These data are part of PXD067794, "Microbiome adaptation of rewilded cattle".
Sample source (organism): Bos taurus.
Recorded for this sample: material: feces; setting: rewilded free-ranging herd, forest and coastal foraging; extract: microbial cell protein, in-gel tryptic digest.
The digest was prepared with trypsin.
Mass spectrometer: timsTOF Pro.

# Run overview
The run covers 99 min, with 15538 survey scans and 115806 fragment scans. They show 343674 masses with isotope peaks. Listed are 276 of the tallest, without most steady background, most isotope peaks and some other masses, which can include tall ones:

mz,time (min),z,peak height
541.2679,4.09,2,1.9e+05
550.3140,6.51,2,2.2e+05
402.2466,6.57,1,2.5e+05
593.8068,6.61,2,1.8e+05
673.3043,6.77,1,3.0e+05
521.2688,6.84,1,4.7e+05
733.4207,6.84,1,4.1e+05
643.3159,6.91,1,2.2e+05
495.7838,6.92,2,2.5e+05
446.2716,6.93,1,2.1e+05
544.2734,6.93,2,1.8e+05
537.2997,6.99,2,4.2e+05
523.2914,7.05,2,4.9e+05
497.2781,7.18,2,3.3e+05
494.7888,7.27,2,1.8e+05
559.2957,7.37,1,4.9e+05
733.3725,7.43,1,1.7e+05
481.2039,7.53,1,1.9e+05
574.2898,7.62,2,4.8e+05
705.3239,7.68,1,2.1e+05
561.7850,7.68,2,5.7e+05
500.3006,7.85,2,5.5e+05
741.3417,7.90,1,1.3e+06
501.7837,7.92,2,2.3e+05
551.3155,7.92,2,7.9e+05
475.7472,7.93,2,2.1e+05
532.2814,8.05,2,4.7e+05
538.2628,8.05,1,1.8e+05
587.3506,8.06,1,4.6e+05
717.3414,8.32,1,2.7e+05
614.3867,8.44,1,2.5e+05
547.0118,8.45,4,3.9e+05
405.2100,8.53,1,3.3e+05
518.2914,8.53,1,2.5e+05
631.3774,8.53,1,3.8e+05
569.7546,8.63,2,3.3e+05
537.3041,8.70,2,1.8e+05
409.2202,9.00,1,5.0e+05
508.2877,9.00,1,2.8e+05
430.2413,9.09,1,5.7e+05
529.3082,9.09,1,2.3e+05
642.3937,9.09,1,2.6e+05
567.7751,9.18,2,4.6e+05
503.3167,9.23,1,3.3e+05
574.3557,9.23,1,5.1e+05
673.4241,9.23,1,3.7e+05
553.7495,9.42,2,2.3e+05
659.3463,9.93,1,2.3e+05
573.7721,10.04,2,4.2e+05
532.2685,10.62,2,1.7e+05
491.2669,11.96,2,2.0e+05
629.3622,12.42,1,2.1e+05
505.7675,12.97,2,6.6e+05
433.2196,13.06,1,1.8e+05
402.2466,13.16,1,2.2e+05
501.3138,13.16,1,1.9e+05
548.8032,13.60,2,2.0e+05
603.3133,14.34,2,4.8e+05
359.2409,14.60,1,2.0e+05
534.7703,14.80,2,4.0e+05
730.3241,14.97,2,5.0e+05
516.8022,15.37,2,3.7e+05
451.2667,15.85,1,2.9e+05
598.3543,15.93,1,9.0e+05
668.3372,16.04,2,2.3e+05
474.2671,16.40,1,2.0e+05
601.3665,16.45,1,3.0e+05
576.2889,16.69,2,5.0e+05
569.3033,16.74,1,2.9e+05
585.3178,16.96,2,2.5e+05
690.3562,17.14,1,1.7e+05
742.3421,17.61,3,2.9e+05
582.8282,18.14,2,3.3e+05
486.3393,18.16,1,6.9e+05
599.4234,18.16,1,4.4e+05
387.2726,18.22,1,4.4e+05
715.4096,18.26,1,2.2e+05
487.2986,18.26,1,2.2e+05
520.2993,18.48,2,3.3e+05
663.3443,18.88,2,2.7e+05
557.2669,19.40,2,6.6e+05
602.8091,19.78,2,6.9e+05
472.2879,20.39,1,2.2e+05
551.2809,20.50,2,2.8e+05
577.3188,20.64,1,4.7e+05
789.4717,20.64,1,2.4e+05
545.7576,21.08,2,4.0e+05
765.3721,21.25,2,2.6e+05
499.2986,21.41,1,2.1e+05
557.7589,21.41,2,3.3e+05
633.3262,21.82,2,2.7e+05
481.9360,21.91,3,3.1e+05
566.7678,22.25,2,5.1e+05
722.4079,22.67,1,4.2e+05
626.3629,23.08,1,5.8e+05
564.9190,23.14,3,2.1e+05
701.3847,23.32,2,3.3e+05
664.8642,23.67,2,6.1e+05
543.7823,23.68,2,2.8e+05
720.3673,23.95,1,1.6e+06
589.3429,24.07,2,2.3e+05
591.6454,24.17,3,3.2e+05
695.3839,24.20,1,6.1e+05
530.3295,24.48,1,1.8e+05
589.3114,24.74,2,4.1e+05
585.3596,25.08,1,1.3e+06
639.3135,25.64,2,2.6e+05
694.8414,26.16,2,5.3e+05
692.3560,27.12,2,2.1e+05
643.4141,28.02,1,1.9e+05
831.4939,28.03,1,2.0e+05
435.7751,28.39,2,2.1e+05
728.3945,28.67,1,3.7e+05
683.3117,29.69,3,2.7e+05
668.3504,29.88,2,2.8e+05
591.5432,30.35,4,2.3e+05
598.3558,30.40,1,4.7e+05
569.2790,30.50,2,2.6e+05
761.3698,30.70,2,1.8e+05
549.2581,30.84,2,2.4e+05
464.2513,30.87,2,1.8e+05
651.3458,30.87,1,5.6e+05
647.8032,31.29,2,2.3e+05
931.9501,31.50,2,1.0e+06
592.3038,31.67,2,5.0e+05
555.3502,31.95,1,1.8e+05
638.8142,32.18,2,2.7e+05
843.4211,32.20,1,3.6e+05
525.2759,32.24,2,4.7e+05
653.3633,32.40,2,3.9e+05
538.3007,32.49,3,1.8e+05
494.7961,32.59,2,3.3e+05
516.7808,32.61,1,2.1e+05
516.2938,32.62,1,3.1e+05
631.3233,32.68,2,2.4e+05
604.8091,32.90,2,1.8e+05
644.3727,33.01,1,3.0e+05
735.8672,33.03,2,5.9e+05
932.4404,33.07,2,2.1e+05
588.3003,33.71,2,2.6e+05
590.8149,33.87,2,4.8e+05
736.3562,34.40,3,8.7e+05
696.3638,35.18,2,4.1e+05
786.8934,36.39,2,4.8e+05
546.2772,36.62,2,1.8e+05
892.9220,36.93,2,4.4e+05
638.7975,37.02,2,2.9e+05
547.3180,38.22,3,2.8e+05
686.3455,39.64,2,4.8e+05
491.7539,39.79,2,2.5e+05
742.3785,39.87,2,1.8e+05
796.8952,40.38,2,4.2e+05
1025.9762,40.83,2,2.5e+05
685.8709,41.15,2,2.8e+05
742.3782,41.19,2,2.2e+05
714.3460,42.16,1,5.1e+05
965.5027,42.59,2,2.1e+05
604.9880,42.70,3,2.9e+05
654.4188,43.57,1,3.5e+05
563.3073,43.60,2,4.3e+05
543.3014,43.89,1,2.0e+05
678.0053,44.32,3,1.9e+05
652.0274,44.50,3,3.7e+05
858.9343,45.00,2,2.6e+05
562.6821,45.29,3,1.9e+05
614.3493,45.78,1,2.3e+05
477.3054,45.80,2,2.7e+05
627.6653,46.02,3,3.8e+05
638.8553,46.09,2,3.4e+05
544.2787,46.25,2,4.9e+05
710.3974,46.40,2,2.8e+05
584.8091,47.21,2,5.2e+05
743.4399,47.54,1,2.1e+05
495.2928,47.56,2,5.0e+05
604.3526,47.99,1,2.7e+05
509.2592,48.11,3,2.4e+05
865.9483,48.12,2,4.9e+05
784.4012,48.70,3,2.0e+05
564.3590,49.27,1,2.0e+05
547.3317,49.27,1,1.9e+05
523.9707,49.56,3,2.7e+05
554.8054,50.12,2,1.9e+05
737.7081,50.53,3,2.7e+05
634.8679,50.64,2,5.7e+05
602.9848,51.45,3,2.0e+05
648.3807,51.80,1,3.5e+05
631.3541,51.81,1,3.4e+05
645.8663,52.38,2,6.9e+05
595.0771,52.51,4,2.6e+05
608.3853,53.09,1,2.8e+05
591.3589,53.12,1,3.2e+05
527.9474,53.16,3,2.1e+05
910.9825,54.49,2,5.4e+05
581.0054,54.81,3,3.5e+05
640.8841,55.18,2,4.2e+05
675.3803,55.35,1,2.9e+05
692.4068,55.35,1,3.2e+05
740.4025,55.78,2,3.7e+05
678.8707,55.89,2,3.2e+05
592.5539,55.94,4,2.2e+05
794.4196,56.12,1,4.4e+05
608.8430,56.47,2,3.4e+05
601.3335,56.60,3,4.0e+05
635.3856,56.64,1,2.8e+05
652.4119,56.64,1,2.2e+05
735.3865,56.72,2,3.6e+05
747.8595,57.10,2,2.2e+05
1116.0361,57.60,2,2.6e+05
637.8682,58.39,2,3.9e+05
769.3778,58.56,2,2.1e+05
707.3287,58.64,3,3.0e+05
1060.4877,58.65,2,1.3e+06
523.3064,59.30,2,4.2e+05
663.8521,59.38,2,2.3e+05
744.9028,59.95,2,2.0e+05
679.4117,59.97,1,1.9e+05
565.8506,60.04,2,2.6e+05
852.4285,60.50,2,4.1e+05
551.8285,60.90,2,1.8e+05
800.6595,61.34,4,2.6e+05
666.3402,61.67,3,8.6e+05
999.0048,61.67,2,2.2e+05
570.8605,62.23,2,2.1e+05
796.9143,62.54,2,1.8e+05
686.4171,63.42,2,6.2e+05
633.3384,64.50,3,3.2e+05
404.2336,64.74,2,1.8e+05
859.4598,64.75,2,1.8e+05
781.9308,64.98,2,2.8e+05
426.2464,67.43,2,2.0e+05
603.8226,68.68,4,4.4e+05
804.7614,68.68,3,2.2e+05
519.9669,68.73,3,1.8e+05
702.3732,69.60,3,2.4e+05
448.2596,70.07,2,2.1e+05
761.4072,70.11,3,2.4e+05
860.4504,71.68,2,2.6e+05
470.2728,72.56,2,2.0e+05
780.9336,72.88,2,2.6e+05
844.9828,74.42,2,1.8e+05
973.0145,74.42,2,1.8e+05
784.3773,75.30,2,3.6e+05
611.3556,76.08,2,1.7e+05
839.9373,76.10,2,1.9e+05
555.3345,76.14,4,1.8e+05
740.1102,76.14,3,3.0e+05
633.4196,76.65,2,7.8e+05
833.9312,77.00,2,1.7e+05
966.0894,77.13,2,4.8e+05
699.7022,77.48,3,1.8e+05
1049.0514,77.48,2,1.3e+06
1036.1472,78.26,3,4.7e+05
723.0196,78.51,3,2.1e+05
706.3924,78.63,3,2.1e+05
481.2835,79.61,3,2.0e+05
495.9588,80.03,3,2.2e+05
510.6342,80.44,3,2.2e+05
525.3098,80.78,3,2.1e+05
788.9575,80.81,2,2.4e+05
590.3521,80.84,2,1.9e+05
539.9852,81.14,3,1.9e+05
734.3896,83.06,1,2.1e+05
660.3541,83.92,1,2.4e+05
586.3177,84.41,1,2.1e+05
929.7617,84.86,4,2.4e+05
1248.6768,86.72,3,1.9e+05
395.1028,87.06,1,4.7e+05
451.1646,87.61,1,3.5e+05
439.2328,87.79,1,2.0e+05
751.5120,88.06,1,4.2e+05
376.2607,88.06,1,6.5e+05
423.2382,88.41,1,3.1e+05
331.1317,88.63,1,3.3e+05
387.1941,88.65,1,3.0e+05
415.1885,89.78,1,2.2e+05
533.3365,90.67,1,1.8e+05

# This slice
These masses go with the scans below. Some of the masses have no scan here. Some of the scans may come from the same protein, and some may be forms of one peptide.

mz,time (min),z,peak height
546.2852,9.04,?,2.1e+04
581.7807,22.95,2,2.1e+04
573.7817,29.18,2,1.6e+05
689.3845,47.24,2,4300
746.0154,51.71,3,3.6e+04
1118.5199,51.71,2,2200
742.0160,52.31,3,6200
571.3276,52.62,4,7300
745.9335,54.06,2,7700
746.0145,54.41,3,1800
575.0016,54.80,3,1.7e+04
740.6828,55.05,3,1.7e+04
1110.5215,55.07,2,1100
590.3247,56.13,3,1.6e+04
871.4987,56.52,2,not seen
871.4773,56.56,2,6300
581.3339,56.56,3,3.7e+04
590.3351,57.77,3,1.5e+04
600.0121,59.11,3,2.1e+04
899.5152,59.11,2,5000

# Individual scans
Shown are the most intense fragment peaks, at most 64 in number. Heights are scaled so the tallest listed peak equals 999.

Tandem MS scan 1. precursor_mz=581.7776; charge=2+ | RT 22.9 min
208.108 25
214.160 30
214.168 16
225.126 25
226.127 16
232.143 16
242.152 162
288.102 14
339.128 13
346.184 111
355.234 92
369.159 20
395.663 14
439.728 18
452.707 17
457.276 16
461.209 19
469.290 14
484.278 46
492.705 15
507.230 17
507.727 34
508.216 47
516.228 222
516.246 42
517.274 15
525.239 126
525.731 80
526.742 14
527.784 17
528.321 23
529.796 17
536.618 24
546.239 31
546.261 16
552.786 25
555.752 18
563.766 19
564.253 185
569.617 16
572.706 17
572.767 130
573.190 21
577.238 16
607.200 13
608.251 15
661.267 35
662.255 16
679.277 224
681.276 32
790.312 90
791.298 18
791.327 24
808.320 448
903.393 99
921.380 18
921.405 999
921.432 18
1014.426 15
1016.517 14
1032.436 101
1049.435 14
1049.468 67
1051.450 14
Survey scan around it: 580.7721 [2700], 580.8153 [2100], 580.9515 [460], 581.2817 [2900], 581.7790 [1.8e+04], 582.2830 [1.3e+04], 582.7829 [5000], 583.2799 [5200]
Potential peptides:
* IQLEDW(diox)NGR - good, 90%
Peak assignments: 225.126 [b2-NH3] | 232.143 [y2] | 242.152 [b2] | 346.184 [y3] | 355.234 [b3] | 395.663 [y6-H2O²⁺] | 461.209 [y7²⁺] | 484.278 [b4] | 516.228 [y8-H2O²⁺] | 525.239 [y8²⁺] | 546.239 [y4-H2O] | 564.253 [y4] | 572.767 [p-H2O²⁺] | 661.267 [y5-H2O] | 662.255 [y5-NH3] | 679.277 [y5] | 790.312 [y6-H2O] | 791.298 [y6-NH3] | 808.320 [y6] | 903.393 [y7-H2O] | 921.405 [y7] | 1032.436 [y8-NH3] | 1049.468 [y8]

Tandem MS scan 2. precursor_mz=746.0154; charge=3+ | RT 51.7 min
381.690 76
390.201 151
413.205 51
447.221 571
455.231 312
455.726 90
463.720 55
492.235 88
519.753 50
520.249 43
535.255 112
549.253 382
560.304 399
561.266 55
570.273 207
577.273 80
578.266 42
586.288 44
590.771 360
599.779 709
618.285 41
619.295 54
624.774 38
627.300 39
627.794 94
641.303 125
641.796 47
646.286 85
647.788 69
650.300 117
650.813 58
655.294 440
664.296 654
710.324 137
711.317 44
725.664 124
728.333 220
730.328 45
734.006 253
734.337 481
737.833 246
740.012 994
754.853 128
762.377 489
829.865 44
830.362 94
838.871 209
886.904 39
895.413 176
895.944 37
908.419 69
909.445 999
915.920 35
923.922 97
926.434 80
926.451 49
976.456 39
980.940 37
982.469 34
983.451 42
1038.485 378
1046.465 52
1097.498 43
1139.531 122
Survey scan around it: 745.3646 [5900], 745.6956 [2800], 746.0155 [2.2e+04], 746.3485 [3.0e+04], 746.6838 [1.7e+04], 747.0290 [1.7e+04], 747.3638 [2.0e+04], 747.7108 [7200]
Potential peptides:
* EGFGHLSPTGNTEFW(ox)LGNEK - good, 90%
Peak assignments: 381.690 [y6²⁺] | 390.201 [y3] | 413.205 [b8²⁺] | 447.221 [y4] | 455.231 [y7²⁺] | 463.720 [b9²⁺] | 492.235 [b10²⁺] | 519.753 [y8²⁺] | 549.253 [b11²⁺] | 560.304 [y5] | 561.266 [y9-H2O²⁺] | 570.273 [y9²⁺] | 590.771 [b12-H2O²⁺] | 599.779 [b12²⁺] | 618.285 [y10-H2O²⁺] | 627.300 [y10²⁺] | 641.303 [b6] | 655.294 [b13-H2O²⁺] | 664.296 [b13²⁺] | 710.324 [b7-H2O] | 728.333 [b7] | 737.833 [b14²⁺] | 740.012 [p-H2O³⁺] | 754.853 [y13²⁺] | 762.377 [y6] | 829.865 [b15-H2O²⁺] | 830.362 [b15-NH3²⁺] | 838.871 [b15²⁺] | 886.904 [b16-NH3²⁺] | 895.413 [b16²⁺] | 908.419 [b9-H2O] | 909.445 [y7] | 923.922 [b17²⁺] | 926.434 [b9] | 980.940 [b18²⁺] | 983.451 [b10] | 1038.485 [y8] | 1097.498 [b11] | 1139.531 [y9]

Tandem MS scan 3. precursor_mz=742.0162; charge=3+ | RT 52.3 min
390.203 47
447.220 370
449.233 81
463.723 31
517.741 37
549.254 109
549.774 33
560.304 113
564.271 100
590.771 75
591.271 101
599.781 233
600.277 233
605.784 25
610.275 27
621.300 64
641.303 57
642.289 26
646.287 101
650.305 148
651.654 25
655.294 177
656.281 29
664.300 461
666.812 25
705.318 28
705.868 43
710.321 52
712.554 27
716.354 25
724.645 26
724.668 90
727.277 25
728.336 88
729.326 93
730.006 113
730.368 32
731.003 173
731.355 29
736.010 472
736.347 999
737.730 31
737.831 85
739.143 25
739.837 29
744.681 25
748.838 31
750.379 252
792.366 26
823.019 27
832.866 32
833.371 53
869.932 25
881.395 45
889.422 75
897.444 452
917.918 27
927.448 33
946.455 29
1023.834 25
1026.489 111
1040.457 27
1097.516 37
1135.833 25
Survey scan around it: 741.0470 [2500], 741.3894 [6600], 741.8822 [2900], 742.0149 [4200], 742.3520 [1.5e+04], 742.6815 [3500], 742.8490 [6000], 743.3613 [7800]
Relative to scan 2, the neutral mass is about 12.00 Da lighter. Recurring here: scan 2's b11, b11²⁺, b12²⁺, b13²⁺, b14²⁺, y3, y4 and y5. Shifted by that mass, divided by the ion's charge: that scan's b15²⁺ to 832.866, b16²⁺ to 889.422, b17²⁺ to 917.918, y6 to 750.379, y7 to 897.444.
Potential peptides:
* EGFGHLSPTGNTEFW(kyn)LGNEK - good, 90%
Peak assignments: 390.203 [y3] | 447.220 [y4] | 449.233 [y7²⁺] | 463.723 [b9²⁺] | 549.254 [b11²⁺] | 560.304 [y5] | 564.271 [y9²⁺] | 590.771 [b12-H2O²⁺] | 591.271 [b12-NH3²⁺] | 599.781 [b12²⁺] | 600.277 [b12²⁺ isotope] | 621.300 [y10²⁺] | 641.303 [b6] | 655.294 [b13-H2O²⁺] | 664.300 [b13²⁺] | 710.321 [b7-H2O] | 728.336 [b7] | 729.326 [b14-NH3²⁺] | 736.010 [p-H2O³⁺] | 736.347 [p-NH3³⁺] | 737.831 [b14²⁺] | 739.837 [y13-H2O²⁺] | 750.379 [y6] | 792.366 [y14²⁺] | 832.866 [b15²⁺] | 833.371 [b15²⁺ isotope] | 889.422 [b16²⁺] | 897.444 [y7] | 917.918 [b17²⁺] | 1026.489 [y8] | 1097.516 [b11]

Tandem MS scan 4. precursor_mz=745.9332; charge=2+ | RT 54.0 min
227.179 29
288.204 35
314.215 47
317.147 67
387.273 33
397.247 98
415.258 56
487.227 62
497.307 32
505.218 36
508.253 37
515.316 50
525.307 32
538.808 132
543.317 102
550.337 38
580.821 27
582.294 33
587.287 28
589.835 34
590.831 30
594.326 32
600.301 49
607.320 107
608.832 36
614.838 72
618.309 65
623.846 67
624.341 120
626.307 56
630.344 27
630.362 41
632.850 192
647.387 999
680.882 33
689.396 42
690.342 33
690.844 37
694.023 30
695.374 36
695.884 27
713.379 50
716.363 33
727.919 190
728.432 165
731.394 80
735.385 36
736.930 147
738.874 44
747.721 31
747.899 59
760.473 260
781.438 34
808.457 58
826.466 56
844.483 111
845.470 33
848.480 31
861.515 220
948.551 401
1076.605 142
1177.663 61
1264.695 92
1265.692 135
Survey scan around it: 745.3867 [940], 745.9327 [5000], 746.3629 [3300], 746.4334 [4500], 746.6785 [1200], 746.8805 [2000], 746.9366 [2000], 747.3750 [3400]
Potential peptides:
* LISTQSTIPYVLR - firm, 99%
Peak assignments: 227.179 [b2] | 288.204 [y2] | 317.147 [int. STQ] | 387.273 [y3] | 397.247 [b4-H2O] | 415.258 [b4] | 515.316 [a5] | 525.307 [b5-H2O] | 538.808 [y9²⁺] | 543.317 [b5] | 550.337 [y4] | 580.821 [y10-NH3²⁺] | 623.846 [y11-H2O²⁺] | 624.341 [y11-NH3²⁺] | 630.344 [b6] | 630.362 [y5-NH3] | 632.850 [y11²⁺] | 647.387 [y5] | 680.882 [y12-NH3²⁺] | 689.396 [y12²⁺] | 713.379 [b7-H2O] | 731.394 [b7] | 736.930 [p-H2O²⁺] | 760.473 [y6] | 826.466 [b8-H2O] | 844.483 [b8] | 861.515 [y7] | 948.551 [y8] | 1076.605 [y9] | 1177.663 [y10] | 1264.695 [y11] | 1265.692 [y11 isotope]

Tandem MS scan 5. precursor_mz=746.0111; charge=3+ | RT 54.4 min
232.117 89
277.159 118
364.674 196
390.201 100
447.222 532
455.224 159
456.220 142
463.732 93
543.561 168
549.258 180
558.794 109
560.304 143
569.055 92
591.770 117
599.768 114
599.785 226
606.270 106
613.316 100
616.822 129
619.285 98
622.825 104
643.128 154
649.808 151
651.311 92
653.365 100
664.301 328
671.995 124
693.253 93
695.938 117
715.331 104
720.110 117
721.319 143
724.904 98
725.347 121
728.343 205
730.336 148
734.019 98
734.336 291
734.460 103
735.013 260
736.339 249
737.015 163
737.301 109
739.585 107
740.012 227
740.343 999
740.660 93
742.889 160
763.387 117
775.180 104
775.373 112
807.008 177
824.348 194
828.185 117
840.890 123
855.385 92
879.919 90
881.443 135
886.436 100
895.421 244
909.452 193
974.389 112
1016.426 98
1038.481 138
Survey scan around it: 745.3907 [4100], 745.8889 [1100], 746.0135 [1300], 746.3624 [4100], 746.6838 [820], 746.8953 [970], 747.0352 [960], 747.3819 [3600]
Potential peptides:
* EGFGHLSPTGNTEFW(ox)LGNEK - tentative, 40%
Peak assignments: 364.674 [b7²⁺] | 390.201 [y3] | 447.222 [y4] | 455.224 [y7²⁺] | 463.732 [b9²⁺] | 549.258 [b11²⁺] | 560.304 [y5] | 599.785 [b12²⁺] | 664.301 [b13²⁺] | 728.343 [b7] | 740.012 [p-H2O³⁺] | 740.343 [p-NH3³⁺] | 895.421 [b16²⁺] | 909.452 [y7] | 1038.481 [y8]

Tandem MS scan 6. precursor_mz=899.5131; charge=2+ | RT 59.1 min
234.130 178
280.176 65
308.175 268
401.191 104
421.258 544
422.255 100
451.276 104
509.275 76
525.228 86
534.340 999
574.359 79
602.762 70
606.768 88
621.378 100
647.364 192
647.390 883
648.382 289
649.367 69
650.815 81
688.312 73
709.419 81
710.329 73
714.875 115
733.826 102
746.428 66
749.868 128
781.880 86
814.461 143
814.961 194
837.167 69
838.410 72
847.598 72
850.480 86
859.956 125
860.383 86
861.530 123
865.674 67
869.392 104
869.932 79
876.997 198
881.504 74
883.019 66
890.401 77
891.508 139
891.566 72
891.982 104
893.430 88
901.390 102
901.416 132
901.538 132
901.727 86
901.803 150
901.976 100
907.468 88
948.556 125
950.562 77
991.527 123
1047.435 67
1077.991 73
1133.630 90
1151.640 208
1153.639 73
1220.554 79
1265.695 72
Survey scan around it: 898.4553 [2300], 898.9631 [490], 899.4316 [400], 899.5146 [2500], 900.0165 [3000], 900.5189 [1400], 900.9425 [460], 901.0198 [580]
Relative to scan 4, the neutral mass is about 307.16 Da heavier. The peaks in common include that scan's y5, y7 and y8. Moved by the same mass: scan 4's b2 to 534.340 (b4 here), b5 to 850.480 (b7 here), b8 to 1151.640 (b10 here).
Potential peptides:
* (cam)-IHLISTQSTIPYVLR - good, 85%
Peak assignments: 280.176 [a2] | 308.175 [b2] | 421.258 [b3] | 422.255 [y7-H2O²⁺] | 534.340 [b4] | 621.378 [b5] | 647.390 [y5] | 814.461 [y14²⁺] | 814.961 [y14²⁺ isotope] | 850.480 [b7] | 861.530 [y7] | 948.556 [y8] | 1133.630 [b10-H2O] | 1151.640 [b10]

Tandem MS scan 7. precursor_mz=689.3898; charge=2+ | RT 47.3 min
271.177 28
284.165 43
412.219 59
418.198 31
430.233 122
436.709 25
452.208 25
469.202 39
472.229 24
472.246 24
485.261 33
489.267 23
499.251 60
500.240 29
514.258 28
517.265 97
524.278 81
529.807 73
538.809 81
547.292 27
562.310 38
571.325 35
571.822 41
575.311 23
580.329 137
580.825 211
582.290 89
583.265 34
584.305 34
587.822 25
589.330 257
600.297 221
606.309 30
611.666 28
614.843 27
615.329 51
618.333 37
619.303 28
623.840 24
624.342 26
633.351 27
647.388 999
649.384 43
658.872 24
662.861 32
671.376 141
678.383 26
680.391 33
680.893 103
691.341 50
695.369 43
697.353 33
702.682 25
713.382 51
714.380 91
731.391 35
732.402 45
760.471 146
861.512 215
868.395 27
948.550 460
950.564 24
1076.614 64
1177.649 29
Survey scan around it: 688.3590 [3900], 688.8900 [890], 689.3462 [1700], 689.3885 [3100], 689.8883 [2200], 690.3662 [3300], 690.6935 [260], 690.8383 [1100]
Against scan 4, the neutral mass is about 113.09 Da lighter. Shared peaks include scan 4's y5, y6, y7, y8, y9, y9²⁺ and y10. Shifted by that mass: scan 4's b5 to 430.233 (b4 here), b6 to 517.265 (b5 here), b8 to 731.391 (b7 here).
Potential peptides:
* ISTQSTIPYVLR - firm, 99%
Peak assignments: 271.177 [y2-NH3] | 284.165 [b3-H2O] | 412.219 [b4-H2O] | 430.233 [b4] | 489.267 [a5] | 499.251 [b5-H2O] | 500.240 [b5-NH3] | 517.265 [b5] | 529.807 [y9-H2O²⁺] | 538.809 [y9²⁺] | 580.329 [y10-H2O²⁺] | 580.825 [y10-NH3²⁺] | 589.330 [y10²⁺] | 600.297 [b6-H2O] | 623.840 [y11-H2O²⁺] | 624.342 [y11-NH3²⁺] | 647.388 [y5] | 680.391 [p-H2O²⁺] | 713.382 [b7-H2O] | 714.380 [b7-NH3] | 731.391 [b7] | 760.471 [y6] | 861.512 [y7] | 948.550 [y8] | 1076.614 [y9] | 1177.649 [y10]

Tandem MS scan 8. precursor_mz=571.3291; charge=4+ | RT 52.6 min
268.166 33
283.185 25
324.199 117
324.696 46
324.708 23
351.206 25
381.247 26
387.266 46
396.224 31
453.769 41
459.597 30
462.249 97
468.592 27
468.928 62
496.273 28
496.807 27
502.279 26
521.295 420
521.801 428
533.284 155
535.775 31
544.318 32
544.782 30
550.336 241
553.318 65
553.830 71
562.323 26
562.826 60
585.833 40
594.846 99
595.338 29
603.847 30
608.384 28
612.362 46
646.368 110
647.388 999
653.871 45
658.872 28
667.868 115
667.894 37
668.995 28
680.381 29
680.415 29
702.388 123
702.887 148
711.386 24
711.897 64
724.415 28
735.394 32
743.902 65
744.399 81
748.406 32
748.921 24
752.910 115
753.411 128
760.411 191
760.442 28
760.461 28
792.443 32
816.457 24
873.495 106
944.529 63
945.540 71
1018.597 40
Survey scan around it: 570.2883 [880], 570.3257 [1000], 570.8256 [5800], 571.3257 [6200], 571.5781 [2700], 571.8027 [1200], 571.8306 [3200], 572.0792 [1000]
Against scan 4, the neutral mass is about 791.44 Da heavier. Shared peaks include that scan's y3, y4, y5 and y6. Shifted by that mass: scan 4's b2 to 1018.597 (b9 here).
Potential peptides:
* LGNEKIHLISTQSTIPYVLR - firm, 99%
Peak assignments: 324.199 [y5²⁺] | 387.266 [y3] | 544.318 [b10-H2O²⁺] | 550.336 [y4] | 553.318 [b10²⁺] | 594.846 [b11-H2O²⁺] | 595.338 [b11-NH3²⁺] | 603.847 [b11²⁺] | 647.388 [y5] | 658.872 [b12-H2O²⁺] | 667.868 [b12²⁺] | 680.381 [y12-H2O²⁺] | 702.388 [b13-H2O²⁺] | 702.887 [b13-NH3²⁺] | 711.386 [b13²⁺] | 752.910 [b14-H2O²⁺] | 753.411 [b14-NH3²⁺] | 760.461 [y6] | 792.443 [b7] | 1018.597 [b9]

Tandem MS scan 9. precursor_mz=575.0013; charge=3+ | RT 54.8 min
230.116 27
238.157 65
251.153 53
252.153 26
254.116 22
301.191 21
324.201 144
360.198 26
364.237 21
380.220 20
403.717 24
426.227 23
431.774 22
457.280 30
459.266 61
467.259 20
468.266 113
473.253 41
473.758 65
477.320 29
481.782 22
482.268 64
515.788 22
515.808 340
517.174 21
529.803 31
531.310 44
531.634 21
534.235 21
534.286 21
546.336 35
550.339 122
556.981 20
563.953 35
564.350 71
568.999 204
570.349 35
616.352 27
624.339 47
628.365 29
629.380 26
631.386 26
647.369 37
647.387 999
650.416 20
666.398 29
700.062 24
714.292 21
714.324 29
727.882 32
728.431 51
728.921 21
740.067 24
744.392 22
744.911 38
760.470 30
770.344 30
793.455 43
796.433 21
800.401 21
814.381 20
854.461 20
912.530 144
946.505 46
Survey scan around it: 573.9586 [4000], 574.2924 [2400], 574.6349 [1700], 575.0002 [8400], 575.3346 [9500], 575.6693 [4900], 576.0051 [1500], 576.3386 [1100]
Compared with scan 4, this peptide measures about 232.13 Da heavier. The peaks in common include that scan's y4, y5 and y6.
Potential peptides:
* IHLISTQST(-h2o)IPYVLR - tentative, 50%
* IHLISTQS(-h2o)TIPYVLR - speculative, 35%
Peak assignments (first sequence): 230.116 [int. TQ] | 251.153 [b2] | 324.201 [y5²⁺] | 364.237 [b3] | 473.253 [b9-H2O²⁺] | 473.758 [b9-NH3²⁺] | 477.320 [b4] | 482.268 [b9²⁺] | 529.803 [y9²⁺] | 546.336 [b5-H2O] | 550.339 [y4] | 564.350 [b5] | 568.999 [p-H2O³⁺] | 647.387 [y5] | 760.470 [y6] | 793.455 [b7] | 912.530 [y8-H2O] | 946.505 [b9-NH3]

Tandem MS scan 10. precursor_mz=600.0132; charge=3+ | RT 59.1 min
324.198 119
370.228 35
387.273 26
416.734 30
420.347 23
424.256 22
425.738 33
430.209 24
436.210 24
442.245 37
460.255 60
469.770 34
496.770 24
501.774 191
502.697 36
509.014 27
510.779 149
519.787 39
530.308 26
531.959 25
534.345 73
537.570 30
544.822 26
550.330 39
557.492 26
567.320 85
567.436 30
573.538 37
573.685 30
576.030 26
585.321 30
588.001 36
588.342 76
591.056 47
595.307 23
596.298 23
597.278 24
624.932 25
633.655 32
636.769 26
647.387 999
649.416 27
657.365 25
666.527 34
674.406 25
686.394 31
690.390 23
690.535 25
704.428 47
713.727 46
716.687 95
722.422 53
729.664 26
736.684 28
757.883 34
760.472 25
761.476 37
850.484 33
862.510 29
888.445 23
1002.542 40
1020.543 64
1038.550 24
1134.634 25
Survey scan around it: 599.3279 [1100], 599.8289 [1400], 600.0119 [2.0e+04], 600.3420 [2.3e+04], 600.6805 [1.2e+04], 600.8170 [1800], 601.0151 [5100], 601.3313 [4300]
Same neutral mass as scan 6, in a different charge state and at about the same time. Recurring here: that scan's b4, b7 and y5.
Potential peptides:
* (cam)-IHLISTQSTIPYVLR - tentative, 50%
* IH(cam)LISTQSTIPYVLR - speculative, 15%
Peak assignments (first sequence): 324.198 [y5²⁺] | 387.273 [y3] | 416.734 [b7-H2O²⁺] | 425.738 [b7²⁺] | 460.255 [b8-H2O²⁺] | 510.779 [b9-H2O²⁺] | 519.787 [b9²⁺] | 534.345 [b4] | 550.330 [y4] | 567.320 [b10-H2O²⁺] | 647.387 [y5] | 722.422 [b6] | 760.472 [y6] | 850.484 [b7] | 1020.543 [b9-H2O] | 1038.550 [b9] | 1134.634 [b10-NH3]

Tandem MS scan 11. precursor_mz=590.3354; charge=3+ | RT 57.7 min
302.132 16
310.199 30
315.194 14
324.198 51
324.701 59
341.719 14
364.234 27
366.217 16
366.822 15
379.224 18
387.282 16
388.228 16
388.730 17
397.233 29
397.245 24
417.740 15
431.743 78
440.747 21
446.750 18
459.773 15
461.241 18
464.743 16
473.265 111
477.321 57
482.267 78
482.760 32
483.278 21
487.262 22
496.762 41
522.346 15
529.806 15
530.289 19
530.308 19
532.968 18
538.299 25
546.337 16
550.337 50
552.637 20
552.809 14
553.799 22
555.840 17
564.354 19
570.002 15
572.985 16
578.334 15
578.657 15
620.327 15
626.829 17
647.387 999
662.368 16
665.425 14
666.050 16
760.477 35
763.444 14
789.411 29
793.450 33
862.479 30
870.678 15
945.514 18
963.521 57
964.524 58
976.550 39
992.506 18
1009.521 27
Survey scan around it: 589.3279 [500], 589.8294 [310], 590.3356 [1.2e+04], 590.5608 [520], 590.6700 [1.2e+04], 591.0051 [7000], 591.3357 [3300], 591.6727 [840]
Relative to scan 4, this peptide measures about 278.13 Da heavier. The peaks in common include scan 4's y4, y5 and y6. Shifted by that mass: scan 4's b7 to 1009.521 (b9 here).
Potential peptides:
* IHLISTQST(fo)IPYVLR - fair, 80%
* IHLISTQS(fo)TIPYVLR - speculative, 5%
Peak assignments (first sequence): 324.198 [y5²⁺] | 364.234 [b3] | 388.228 [b7-H2O²⁺] | 397.233 [b7²⁺] | 431.743 [b8-H2O²⁺] | 440.747 [b8²⁺] | 477.321 [b4] | 496.762 [b9-NH3²⁺] | 546.337 [b5-H2O] | 550.337 [y4] | 552.809 [y9²⁺] | 564.354 [b5] | 647.387 [y5] | 760.477 [y6] | 793.450 [b7] | 862.479 [b8-H2O] | 976.550 [y8] | 992.506 [b9-NH3] | 1009.521 [b9]

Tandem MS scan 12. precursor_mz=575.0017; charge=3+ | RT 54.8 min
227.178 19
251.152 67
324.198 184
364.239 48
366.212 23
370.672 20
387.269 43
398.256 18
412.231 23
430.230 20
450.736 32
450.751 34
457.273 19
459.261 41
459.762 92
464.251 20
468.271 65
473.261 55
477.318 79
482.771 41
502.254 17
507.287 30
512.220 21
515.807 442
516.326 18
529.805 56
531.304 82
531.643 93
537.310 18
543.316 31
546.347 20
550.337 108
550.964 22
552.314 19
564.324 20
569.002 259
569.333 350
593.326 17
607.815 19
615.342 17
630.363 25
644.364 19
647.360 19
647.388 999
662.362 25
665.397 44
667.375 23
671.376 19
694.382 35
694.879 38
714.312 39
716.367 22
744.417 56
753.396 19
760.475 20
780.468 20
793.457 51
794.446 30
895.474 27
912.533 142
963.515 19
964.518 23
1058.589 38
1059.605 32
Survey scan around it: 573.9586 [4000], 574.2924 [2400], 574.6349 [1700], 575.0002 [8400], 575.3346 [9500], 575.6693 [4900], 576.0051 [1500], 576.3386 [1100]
Potential peptides: no confident match

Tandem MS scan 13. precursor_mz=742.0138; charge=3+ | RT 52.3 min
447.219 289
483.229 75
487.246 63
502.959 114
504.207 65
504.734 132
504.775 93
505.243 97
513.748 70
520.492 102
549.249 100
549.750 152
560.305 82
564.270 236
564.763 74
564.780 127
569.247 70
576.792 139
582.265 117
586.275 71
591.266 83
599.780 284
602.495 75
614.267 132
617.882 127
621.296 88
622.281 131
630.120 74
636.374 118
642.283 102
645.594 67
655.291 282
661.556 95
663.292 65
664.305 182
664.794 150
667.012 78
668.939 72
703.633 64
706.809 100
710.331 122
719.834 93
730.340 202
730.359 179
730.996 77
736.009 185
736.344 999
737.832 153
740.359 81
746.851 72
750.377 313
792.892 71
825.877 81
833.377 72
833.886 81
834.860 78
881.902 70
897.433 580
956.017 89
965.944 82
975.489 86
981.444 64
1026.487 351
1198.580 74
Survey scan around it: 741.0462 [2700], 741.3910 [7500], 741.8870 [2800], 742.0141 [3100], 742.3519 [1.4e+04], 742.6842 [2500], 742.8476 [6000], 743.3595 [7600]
Potential peptides:
* EGFGHLSPTGNTEFW(kyn)LGNEK - tentative, 40%
Peak assignments: 447.219 [y4] | 483.229 [b10-H2O²⁺] | 504.734 [y8-H2O²⁺] | 505.243 [y8-NH3²⁺] | 513.748 [y8²⁺] | 549.249 [b11²⁺] | 560.305 [y5] | 564.270 [y9²⁺] | 591.266 [b12-NH3²⁺] | 599.780 [b12²⁺] | 621.296 [y10²⁺] | 655.291 [b13-H2O²⁺] | 664.305 [b13²⁺] | 710.331 [b7-H2O] | 736.009 [p-H2O³⁺] | 736.344 [p-NH3³⁺] | 737.832 [b14²⁺] | 750.377 [y6] | 897.433 [y7] | 965.944 [b18-H2O²⁺] | 1026.487 [y8]

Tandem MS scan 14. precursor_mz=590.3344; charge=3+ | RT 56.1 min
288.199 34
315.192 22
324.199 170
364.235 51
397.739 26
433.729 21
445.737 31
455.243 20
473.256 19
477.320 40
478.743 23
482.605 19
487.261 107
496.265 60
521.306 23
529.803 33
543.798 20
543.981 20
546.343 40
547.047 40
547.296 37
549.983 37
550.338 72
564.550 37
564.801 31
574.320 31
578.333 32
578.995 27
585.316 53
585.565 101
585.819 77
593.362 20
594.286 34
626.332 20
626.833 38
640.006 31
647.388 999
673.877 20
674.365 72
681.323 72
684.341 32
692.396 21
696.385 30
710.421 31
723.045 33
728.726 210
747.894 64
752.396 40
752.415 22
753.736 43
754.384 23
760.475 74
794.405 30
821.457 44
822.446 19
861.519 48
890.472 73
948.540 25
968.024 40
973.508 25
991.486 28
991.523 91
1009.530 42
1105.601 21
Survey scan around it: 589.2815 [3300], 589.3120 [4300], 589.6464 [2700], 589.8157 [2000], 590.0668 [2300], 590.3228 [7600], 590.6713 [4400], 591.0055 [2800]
Against scan 6, this peptide measures about 29.03 Da lighter. Recurring here: scan 6's y5, y7 and y8. Moved by the same mass: that scan's b7 to 821.457.
Potential peptides:
* IHLIST(fo)QSTIPYVLR - fair, 70%
* IHLIS(fo)TQSTIPYVLR - speculative, 15%
Peak assignments (first sequence): 288.199 [y2] | 324.199 [y5²⁺] | 364.235 [b3] | 445.737 [b8-H2O²⁺] | 477.320 [b4] | 496.265 [b9-H2O²⁺] | 529.803 [y9-H2O²⁺] | 546.343 [b5-H2O] | 550.338 [y4] | 647.388 [y5] | 760.475 [y6] | 821.457 [b7] | 861.519 [y7] | 890.472 [b8-H2O] | 948.540 [y8] | 991.523 [b9-H2O] | 1009.530 [b9] | 1105.601 [b10-NH3]

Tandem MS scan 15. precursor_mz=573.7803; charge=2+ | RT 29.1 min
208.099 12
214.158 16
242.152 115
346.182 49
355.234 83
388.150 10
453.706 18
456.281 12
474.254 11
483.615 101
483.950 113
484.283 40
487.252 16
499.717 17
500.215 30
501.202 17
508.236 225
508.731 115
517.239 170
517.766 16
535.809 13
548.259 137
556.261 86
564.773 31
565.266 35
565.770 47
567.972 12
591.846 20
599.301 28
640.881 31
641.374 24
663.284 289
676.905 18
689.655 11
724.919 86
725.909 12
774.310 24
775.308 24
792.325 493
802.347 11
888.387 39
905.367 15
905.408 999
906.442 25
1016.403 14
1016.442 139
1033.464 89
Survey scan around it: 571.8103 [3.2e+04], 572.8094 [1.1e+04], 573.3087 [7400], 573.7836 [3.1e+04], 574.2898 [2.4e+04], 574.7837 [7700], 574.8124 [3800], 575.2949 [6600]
Compared with scan 1, the neutral mass is about 15.99 Da lighter. The peaks in common include scan 1's b2, b3, b4 and y3. Shifted by that mass: that scan's y4 to 548.259, y5 to 663.284, y6 to 792.325, y7 to 905.408, y8 to 1033.464.
Potential peptides:
* IQLEDW(ox)NGR - good, 90%
Peak assignments: 214.158 [a2] | 242.152 [b2] | 346.182 [y3] | 355.234 [b3] | 388.150 [y6-NH3²⁺] | 456.281 [a4] | 484.283 [b4] | 508.236 [y8-H2O²⁺] | 508.731 [y8-NH3²⁺] | 517.239 [y8²⁺] | 548.259 [y4] | 564.773 [p-H2O²⁺] | 565.266 [p-NH3²⁺] | 565.770 [p-NH3²⁺ isotope] | 599.301 [b5] | 663.284 [y5] | 774.310 [y6-H2O] | 775.308 [y6-NH3] | 792.325 [y6] | 888.387 [y7-NH3] | 905.408 [y7] | 1016.442 [y8-NH3] | 1033.464 [y8]

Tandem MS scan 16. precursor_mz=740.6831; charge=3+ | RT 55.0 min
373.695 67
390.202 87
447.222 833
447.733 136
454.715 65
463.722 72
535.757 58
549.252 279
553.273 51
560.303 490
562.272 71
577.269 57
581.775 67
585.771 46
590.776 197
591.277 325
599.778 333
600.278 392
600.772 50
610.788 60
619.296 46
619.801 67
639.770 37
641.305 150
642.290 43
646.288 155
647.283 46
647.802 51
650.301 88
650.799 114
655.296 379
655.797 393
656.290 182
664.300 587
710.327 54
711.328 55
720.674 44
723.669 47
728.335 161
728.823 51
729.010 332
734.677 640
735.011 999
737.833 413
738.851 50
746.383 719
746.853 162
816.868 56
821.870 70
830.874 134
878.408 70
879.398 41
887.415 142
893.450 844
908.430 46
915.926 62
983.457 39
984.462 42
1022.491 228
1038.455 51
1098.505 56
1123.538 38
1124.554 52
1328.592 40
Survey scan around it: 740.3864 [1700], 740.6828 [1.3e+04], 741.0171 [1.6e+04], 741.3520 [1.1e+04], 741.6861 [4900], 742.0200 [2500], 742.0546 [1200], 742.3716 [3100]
Against scan 3, this peptide measures about 4.00 Da lighter. The peaks in common include that scan's b9²⁺, b11²⁺, b12²⁺, b13²⁺, b14²⁺, y3, y4 and y5. Shifted by that mass, divided by the ion's charge: scan 3's b15²⁺ to 830.874, b16²⁺ to 887.415, b17²⁺ to 915.926, y6 to 746.383, y7 to 893.450.
Potential peptides:
* EGFGHLSPTGNTEFWLGNEK - firm, 99%
Peak assignments: 373.695 [y6²⁺] | 390.202 [y3] | 447.222 [y4] | 454.715 [b9-H2O²⁺] | 463.722 [b9²⁺] | 549.252 [b11²⁺] | 553.273 [y9-H2O²⁺] | 560.303 [y5] | 562.272 [y9²⁺] | 590.776 [b12-H2O²⁺] | 599.778 [b12²⁺] | 600.278 [b12²⁺ isotope] | 610.788 [y10-NH3²⁺] | 619.296 [y10²⁺] | 619.801 [y10²⁺ isotope] | 641.305 [b6] | 647.802 [y11²⁺] | 655.296 [b13-H2O²⁺] | 655.797 [b13-H2O²⁺ isotope] | 664.300 [b13²⁺] | 710.327 [b7-H2O] | 728.335 [b7] | 728.823 [b14-H2O²⁺] | 734.677 [p-H2O³⁺] | 735.011 [p-NH3³⁺] | 737.833 [b14²⁺] | 746.383 [y6] | 746.853 [y13²⁺] | 821.870 [b15-H2O²⁺] | 830.874 [b15²⁺] | 878.408 [b16-H2O²⁺] | 887.415 [b16²⁺] | 893.450 [y7] | 908.430 [b9-H2O] | 915.926 [b17²⁺] | 983.457 [b10] | 984.462 [b10 isotope] | 1022.491 [y8] | 1123.538 [y9]

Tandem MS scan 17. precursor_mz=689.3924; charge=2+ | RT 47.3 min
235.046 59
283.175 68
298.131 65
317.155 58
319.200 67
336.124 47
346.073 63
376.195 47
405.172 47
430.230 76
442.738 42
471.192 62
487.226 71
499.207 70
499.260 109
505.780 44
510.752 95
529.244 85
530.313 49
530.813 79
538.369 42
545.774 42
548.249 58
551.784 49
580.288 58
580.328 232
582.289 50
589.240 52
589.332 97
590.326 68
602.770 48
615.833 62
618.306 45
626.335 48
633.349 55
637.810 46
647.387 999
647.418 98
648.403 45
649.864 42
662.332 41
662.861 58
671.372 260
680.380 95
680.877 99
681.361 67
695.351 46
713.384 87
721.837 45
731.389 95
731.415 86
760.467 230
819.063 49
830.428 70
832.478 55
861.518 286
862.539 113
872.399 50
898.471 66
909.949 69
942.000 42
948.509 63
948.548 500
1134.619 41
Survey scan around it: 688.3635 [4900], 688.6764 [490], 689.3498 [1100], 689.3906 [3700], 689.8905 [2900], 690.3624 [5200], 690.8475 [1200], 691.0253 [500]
Same precursor as scan 7 and at about the same time. Shared peaks include scan 7's b4, b7, y5, y6, y7, y8 and y10²⁺.
Potential peptides:
* ISTQSTIPYVLR - good, 85%
Peak assignments: 430.230 [b4] | 580.328 [y10-H2O²⁺] | 589.332 [y10²⁺] | 618.306 [b6] | 647.387 [y5] | 680.380 [p-H2O²⁺] | 680.877 [p-NH3²⁺] | 713.384 [b7-H2O] | 731.389 [b7] | 760.467 [y6] | 861.518 [y7] | 948.548 [y8]

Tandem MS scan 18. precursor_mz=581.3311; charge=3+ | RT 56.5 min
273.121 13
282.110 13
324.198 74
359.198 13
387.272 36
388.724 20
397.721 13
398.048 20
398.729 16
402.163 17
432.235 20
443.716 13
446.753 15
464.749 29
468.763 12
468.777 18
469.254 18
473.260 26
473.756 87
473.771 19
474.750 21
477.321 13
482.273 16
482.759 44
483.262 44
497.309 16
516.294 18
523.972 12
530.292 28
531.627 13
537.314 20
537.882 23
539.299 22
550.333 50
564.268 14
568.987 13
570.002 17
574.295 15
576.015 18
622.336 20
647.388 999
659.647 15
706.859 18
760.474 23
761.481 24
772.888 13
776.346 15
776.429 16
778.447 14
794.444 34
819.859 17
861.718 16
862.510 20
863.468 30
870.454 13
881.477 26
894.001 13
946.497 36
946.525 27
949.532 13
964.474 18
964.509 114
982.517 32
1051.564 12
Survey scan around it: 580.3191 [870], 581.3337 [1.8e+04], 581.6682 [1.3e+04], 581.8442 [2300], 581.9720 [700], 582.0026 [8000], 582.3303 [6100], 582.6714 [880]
Against scan 4, the neutral mass is about 251.12 Da heavier. Recurring here: scan 4's y3, y4, y5 and y6. Moved by the same mass: that scan's b5 to 794.444 (b7 here), b6 to 881.477 (b8 here), b7 to 982.517 (b9 here).
Potential peptides:
* IHLISTQ(deam)STIPYVLR - firm, 98%
Peak assignments: 324.198 [y5²⁺] | 387.272 [y3] | 388.724 [b7-H2O²⁺] | 397.721 [b7²⁺] | 432.235 [b8-H2O²⁺] | 477.321 [b4] | 482.759 [b9-H2O²⁺] | 483.262 [b9-H2O²⁺ isotope] | 530.292 [y9-H2O²⁺] | 539.299 [y9²⁺] | 550.333 [y4] | 647.388 [y5] | 760.474 [y6] | 776.429 [b7-H2O] | 794.444 [b7] | 863.468 [b8-H2O] | 881.477 [b8] | 964.509 [b9-H2O] | 982.517 [b9]

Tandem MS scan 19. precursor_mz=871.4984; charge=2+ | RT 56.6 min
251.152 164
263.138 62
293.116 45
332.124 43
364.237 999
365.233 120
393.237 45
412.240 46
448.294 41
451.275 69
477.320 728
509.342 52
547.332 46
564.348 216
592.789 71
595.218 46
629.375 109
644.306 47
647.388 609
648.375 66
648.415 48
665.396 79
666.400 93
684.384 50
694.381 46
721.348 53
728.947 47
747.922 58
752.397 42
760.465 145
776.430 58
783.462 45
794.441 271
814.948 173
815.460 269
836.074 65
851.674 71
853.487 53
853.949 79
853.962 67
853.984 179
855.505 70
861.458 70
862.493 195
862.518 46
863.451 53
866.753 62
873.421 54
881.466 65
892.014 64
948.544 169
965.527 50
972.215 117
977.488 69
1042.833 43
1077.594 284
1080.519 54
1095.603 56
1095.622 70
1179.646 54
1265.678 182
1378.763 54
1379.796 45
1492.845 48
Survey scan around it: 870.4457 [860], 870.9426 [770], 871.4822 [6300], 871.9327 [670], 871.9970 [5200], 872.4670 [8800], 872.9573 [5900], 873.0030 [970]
Same neutral mass as scan 18, in a different charge state and at about the same time. The peaks in common include scan 18's b4, b7, b8, y5 and y6.
Potential peptides:
* IHLISTQ(deam)STIPYVLR - firm, 99%
Peak assignments: 251.152 [b2] | 263.138 [int. YV] | 364.237 [b3] | 477.320 [b4] | 564.348 [b5] | 647.388 [y5] | 665.396 [b6] | 760.465 [y6] | 776.430 [b7-H2O] | 794.441 [b7] | 814.948 [y14²⁺] | 862.493 [p-H2O²⁺] | 863.451 [b8-H2O] | 881.466 [b8] | 948.544 [y8] | 1077.594 [y9] | 1095.603 [b10] | 1265.678 [y11] | 1378.763 [y12]

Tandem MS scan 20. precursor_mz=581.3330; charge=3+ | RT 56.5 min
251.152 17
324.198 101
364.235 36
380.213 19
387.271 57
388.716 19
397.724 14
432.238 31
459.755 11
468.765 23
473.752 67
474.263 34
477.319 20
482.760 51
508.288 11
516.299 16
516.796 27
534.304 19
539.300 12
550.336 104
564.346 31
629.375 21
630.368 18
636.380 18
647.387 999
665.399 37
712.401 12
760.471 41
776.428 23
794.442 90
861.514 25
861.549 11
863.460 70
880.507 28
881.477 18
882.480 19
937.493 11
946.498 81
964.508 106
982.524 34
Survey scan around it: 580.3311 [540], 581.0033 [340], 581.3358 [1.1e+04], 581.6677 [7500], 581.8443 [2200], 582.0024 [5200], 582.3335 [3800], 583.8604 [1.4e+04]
Same neutral mass as scan 19, in a different charge state and at about the same time. The peaks in common include scan 19's b3, b4, b5, b6, b7, b8, y5 and y6.
Potential peptides:
* IHLISTQ(deam)STIPYVLR - firm, 99%
Peak assignments: 251.152 [b2] | 324.198 [y5²⁺] | 364.235 [b3] | 387.271 [y3] | 388.716 [b7-H2O²⁺] | 397.724 [b7²⁺] | 432.238 [b8-H2O²⁺] | 477.319 [b4] | 482.760 [b9-H2O²⁺] | 539.300 [y9²⁺] | 550.336 [y4] | 564.346 [b5] | 630.368 [y5-NH3] | 647.387 [y5] | 665.399 [b6] | 760.471 [y6] | 776.428 [b7-H2O] | 794.442 [b7] | 861.514 [y7] | 863.460 [b8-H2O] | 881.477 [b8] | 882.480 [b8 isotope] | 964.508 [b9-H2O] | 982.524 [b9]

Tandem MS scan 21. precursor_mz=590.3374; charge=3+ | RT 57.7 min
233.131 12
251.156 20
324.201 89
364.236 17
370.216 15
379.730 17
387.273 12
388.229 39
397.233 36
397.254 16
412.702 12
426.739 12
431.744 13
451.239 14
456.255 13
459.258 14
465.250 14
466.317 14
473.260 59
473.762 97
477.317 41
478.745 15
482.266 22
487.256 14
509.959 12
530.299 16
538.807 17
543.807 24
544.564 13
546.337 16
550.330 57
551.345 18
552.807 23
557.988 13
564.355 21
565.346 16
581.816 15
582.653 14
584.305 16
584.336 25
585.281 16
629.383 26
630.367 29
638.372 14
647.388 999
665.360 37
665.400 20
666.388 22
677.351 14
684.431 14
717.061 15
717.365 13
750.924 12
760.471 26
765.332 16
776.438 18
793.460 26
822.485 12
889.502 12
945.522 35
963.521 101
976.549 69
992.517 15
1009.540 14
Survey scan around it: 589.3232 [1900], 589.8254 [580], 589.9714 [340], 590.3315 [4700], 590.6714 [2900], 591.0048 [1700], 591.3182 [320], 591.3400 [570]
Compared with scan 19, the neutral mass is about 27.01 Da heavier. Recurring here: that scan's b3, b4, b5, b6, y5 and y6.
Potential peptides:
* IHLISTQST(fo)IPYVLR - tentative, 55%
* IHLISTQS(fo)TIPYVLR - speculative, 35%
Peak assignments (first sequence): 324.201 [y5²⁺] | 364.236 [b3] | 387.273 [y3] | 388.229 [b7-H2O²⁺] | 397.233 [b7²⁺] | 431.744 [b8-H2O²⁺] | 477.317 [b4] | 543.807 [y9-H2O²⁺] | 546.337 [b5-H2O] | 550.330 [y4] | 552.807 [y9²⁺] | 564.355 [b5] | 584.336 [p-H2O³⁺] | 630.367 [y5-NH3] | 647.388 [y5] | 665.400 [b6] | 750.924 [y13-H2O²⁺] | 760.471 [y6] | 776.438 [b7-NH3] | 793.460 [b7] | 976.549 [y8] | 992.517 [b9-NH3] | 1009.540 [b9]

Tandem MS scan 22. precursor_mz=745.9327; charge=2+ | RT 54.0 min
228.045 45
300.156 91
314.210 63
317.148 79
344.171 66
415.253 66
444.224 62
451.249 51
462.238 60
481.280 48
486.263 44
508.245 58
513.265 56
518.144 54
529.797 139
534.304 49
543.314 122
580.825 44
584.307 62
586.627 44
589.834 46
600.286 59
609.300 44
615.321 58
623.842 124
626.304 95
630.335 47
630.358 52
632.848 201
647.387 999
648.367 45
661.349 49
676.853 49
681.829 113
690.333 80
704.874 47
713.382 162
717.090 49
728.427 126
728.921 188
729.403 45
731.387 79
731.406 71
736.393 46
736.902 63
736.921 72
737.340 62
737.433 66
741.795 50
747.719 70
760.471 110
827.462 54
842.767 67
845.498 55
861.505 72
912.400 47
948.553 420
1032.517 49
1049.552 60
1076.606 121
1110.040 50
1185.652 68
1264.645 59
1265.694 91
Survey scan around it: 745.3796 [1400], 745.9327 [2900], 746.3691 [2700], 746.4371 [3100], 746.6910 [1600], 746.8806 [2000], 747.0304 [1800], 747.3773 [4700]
The same precursor as scan 4 and at about the same time. Shared peaks include scan 4's b6, b7, y5, y6, y7, y8, y9 and y11²⁺.
Potential peptides:
* LISTQSTIPYVLR - firm, 99%
Peak assignments: 314.210 [b3] | 317.148 [int. STQ] | 415.253 [b4] | 529.797 [y9-H2O²⁺] | 543.314 [b5] | 580.825 [y10-NH3²⁺] | 623.842 [y11-H2O²⁺] | 630.335 [b6] | 630.358 [y5-NH3] | 632.848 [y11²⁺] | 647.387 [y5] | 713.382 [b7-H2O] | 731.387 [b7] | 736.921 [p-H2O²⁺] | 737.433 [p-NH3²⁺] | 760.471 [y6] | 827.462 [b8-NH3] | 861.505 [y7] | 948.553 [y8] | 1076.606 [y9] | 1185.652 [b11-H2O]

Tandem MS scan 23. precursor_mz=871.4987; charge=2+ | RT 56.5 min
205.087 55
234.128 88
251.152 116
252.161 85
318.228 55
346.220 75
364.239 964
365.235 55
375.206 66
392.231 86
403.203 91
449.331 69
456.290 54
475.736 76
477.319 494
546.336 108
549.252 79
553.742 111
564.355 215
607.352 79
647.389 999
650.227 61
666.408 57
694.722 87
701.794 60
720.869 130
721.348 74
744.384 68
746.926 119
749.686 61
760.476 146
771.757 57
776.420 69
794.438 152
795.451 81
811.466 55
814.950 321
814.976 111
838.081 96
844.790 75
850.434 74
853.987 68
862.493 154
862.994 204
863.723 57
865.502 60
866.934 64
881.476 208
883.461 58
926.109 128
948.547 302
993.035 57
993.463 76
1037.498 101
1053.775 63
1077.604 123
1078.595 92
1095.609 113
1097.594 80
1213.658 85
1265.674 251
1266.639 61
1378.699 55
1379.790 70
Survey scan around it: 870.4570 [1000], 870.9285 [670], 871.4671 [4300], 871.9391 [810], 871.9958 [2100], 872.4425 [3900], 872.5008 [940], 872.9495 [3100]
Same precursor as scan 19 and at about the same time. Shared peaks include scan 19's b8, b10, y5, y6, y8, y9, y11 and y14²⁺.
Potential peptides:
* IHLISTQ(deam)STIPYVLR - firm, 99%
Peak assignments: 251.152 [b2] | 346.220 [b3-H2O] | 364.239 [b3] | 477.319 [b4] | 546.336 [b5-H2O] | 564.355 [b5] | 647.389 [y5] | 760.476 [y6] | 776.420 [b7-H2O] | 794.438 [b7] | 814.950 [y14²⁺] | 862.493 [p-H2O²⁺] | 862.994 [p-NH3²⁺] | 881.476 [b8] | 948.547 [y8] | 1077.604 [y9] | 1078.595 [b10-NH3] | 1095.609 [b10] | 1265.674 [y11]

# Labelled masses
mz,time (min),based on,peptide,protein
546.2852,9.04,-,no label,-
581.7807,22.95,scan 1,IQLEDW(diox)NGR,FGG
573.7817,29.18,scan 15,IQLEDW(ox)NGR,FGG
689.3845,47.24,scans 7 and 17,ISTQSTIPYVLR,FGG
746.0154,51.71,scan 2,EGFGHLSPTGNTEFW(ox)LGNEK,FGG
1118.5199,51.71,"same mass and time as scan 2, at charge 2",EGFGHLSPTGNTEFW(ox)LGNEK,FGG
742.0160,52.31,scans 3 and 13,EGFGHLSPTGNTEFW(kyn)LGNEK,FGG
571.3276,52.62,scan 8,LGNEKIHLISTQSTIPYVLR,FGG
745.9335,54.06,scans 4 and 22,LISTQSTIPYVLR,FGG
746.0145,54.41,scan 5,EGFGHLSPTGNTEFW(ox)LGNEK (only a guess),"FGG, if the peptide is right"
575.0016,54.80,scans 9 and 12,IHLISTQST(-h2o)IPYVLR (site uncertain),FGG
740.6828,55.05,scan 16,EGFGHLSPTGNTEFWLGNEK,FGG
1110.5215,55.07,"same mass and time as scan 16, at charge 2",EGFGHLSPTGNTEFWLGNEK,FGG
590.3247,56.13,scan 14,IHLIST(fo)QSTIPYVLR (site uncertain),FGG
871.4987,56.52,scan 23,IHLISTQ(deam)STIPYVLR,FGG
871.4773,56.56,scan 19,IHLISTQ(deam)STIPYVLR,FGG
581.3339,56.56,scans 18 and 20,IHLISTQ(deam)STIPYVLR,FGG
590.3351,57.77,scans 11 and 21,IHLISTQST(fo)IPYVLR (site uncertain),FGG
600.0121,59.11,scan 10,(cam)-IHLISTQSTIPYVLR (uncertain),"FGG, if the peptide is right"
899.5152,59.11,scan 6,(cam)-IHLISTQSTIPYVLR,FGG

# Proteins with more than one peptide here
- Scans 1, 2, 3, 4, 6, 7, 8, 9, 11, 14, 15, 16, 17, 18, 19, 20, 21, 22 and 23: 6 peptides of Fibrinogen gamma chain (FGG, F1MGU7). These scans cover residues 237-280 of its 443 residues. Scans 5, 10 and 13 may belong here too.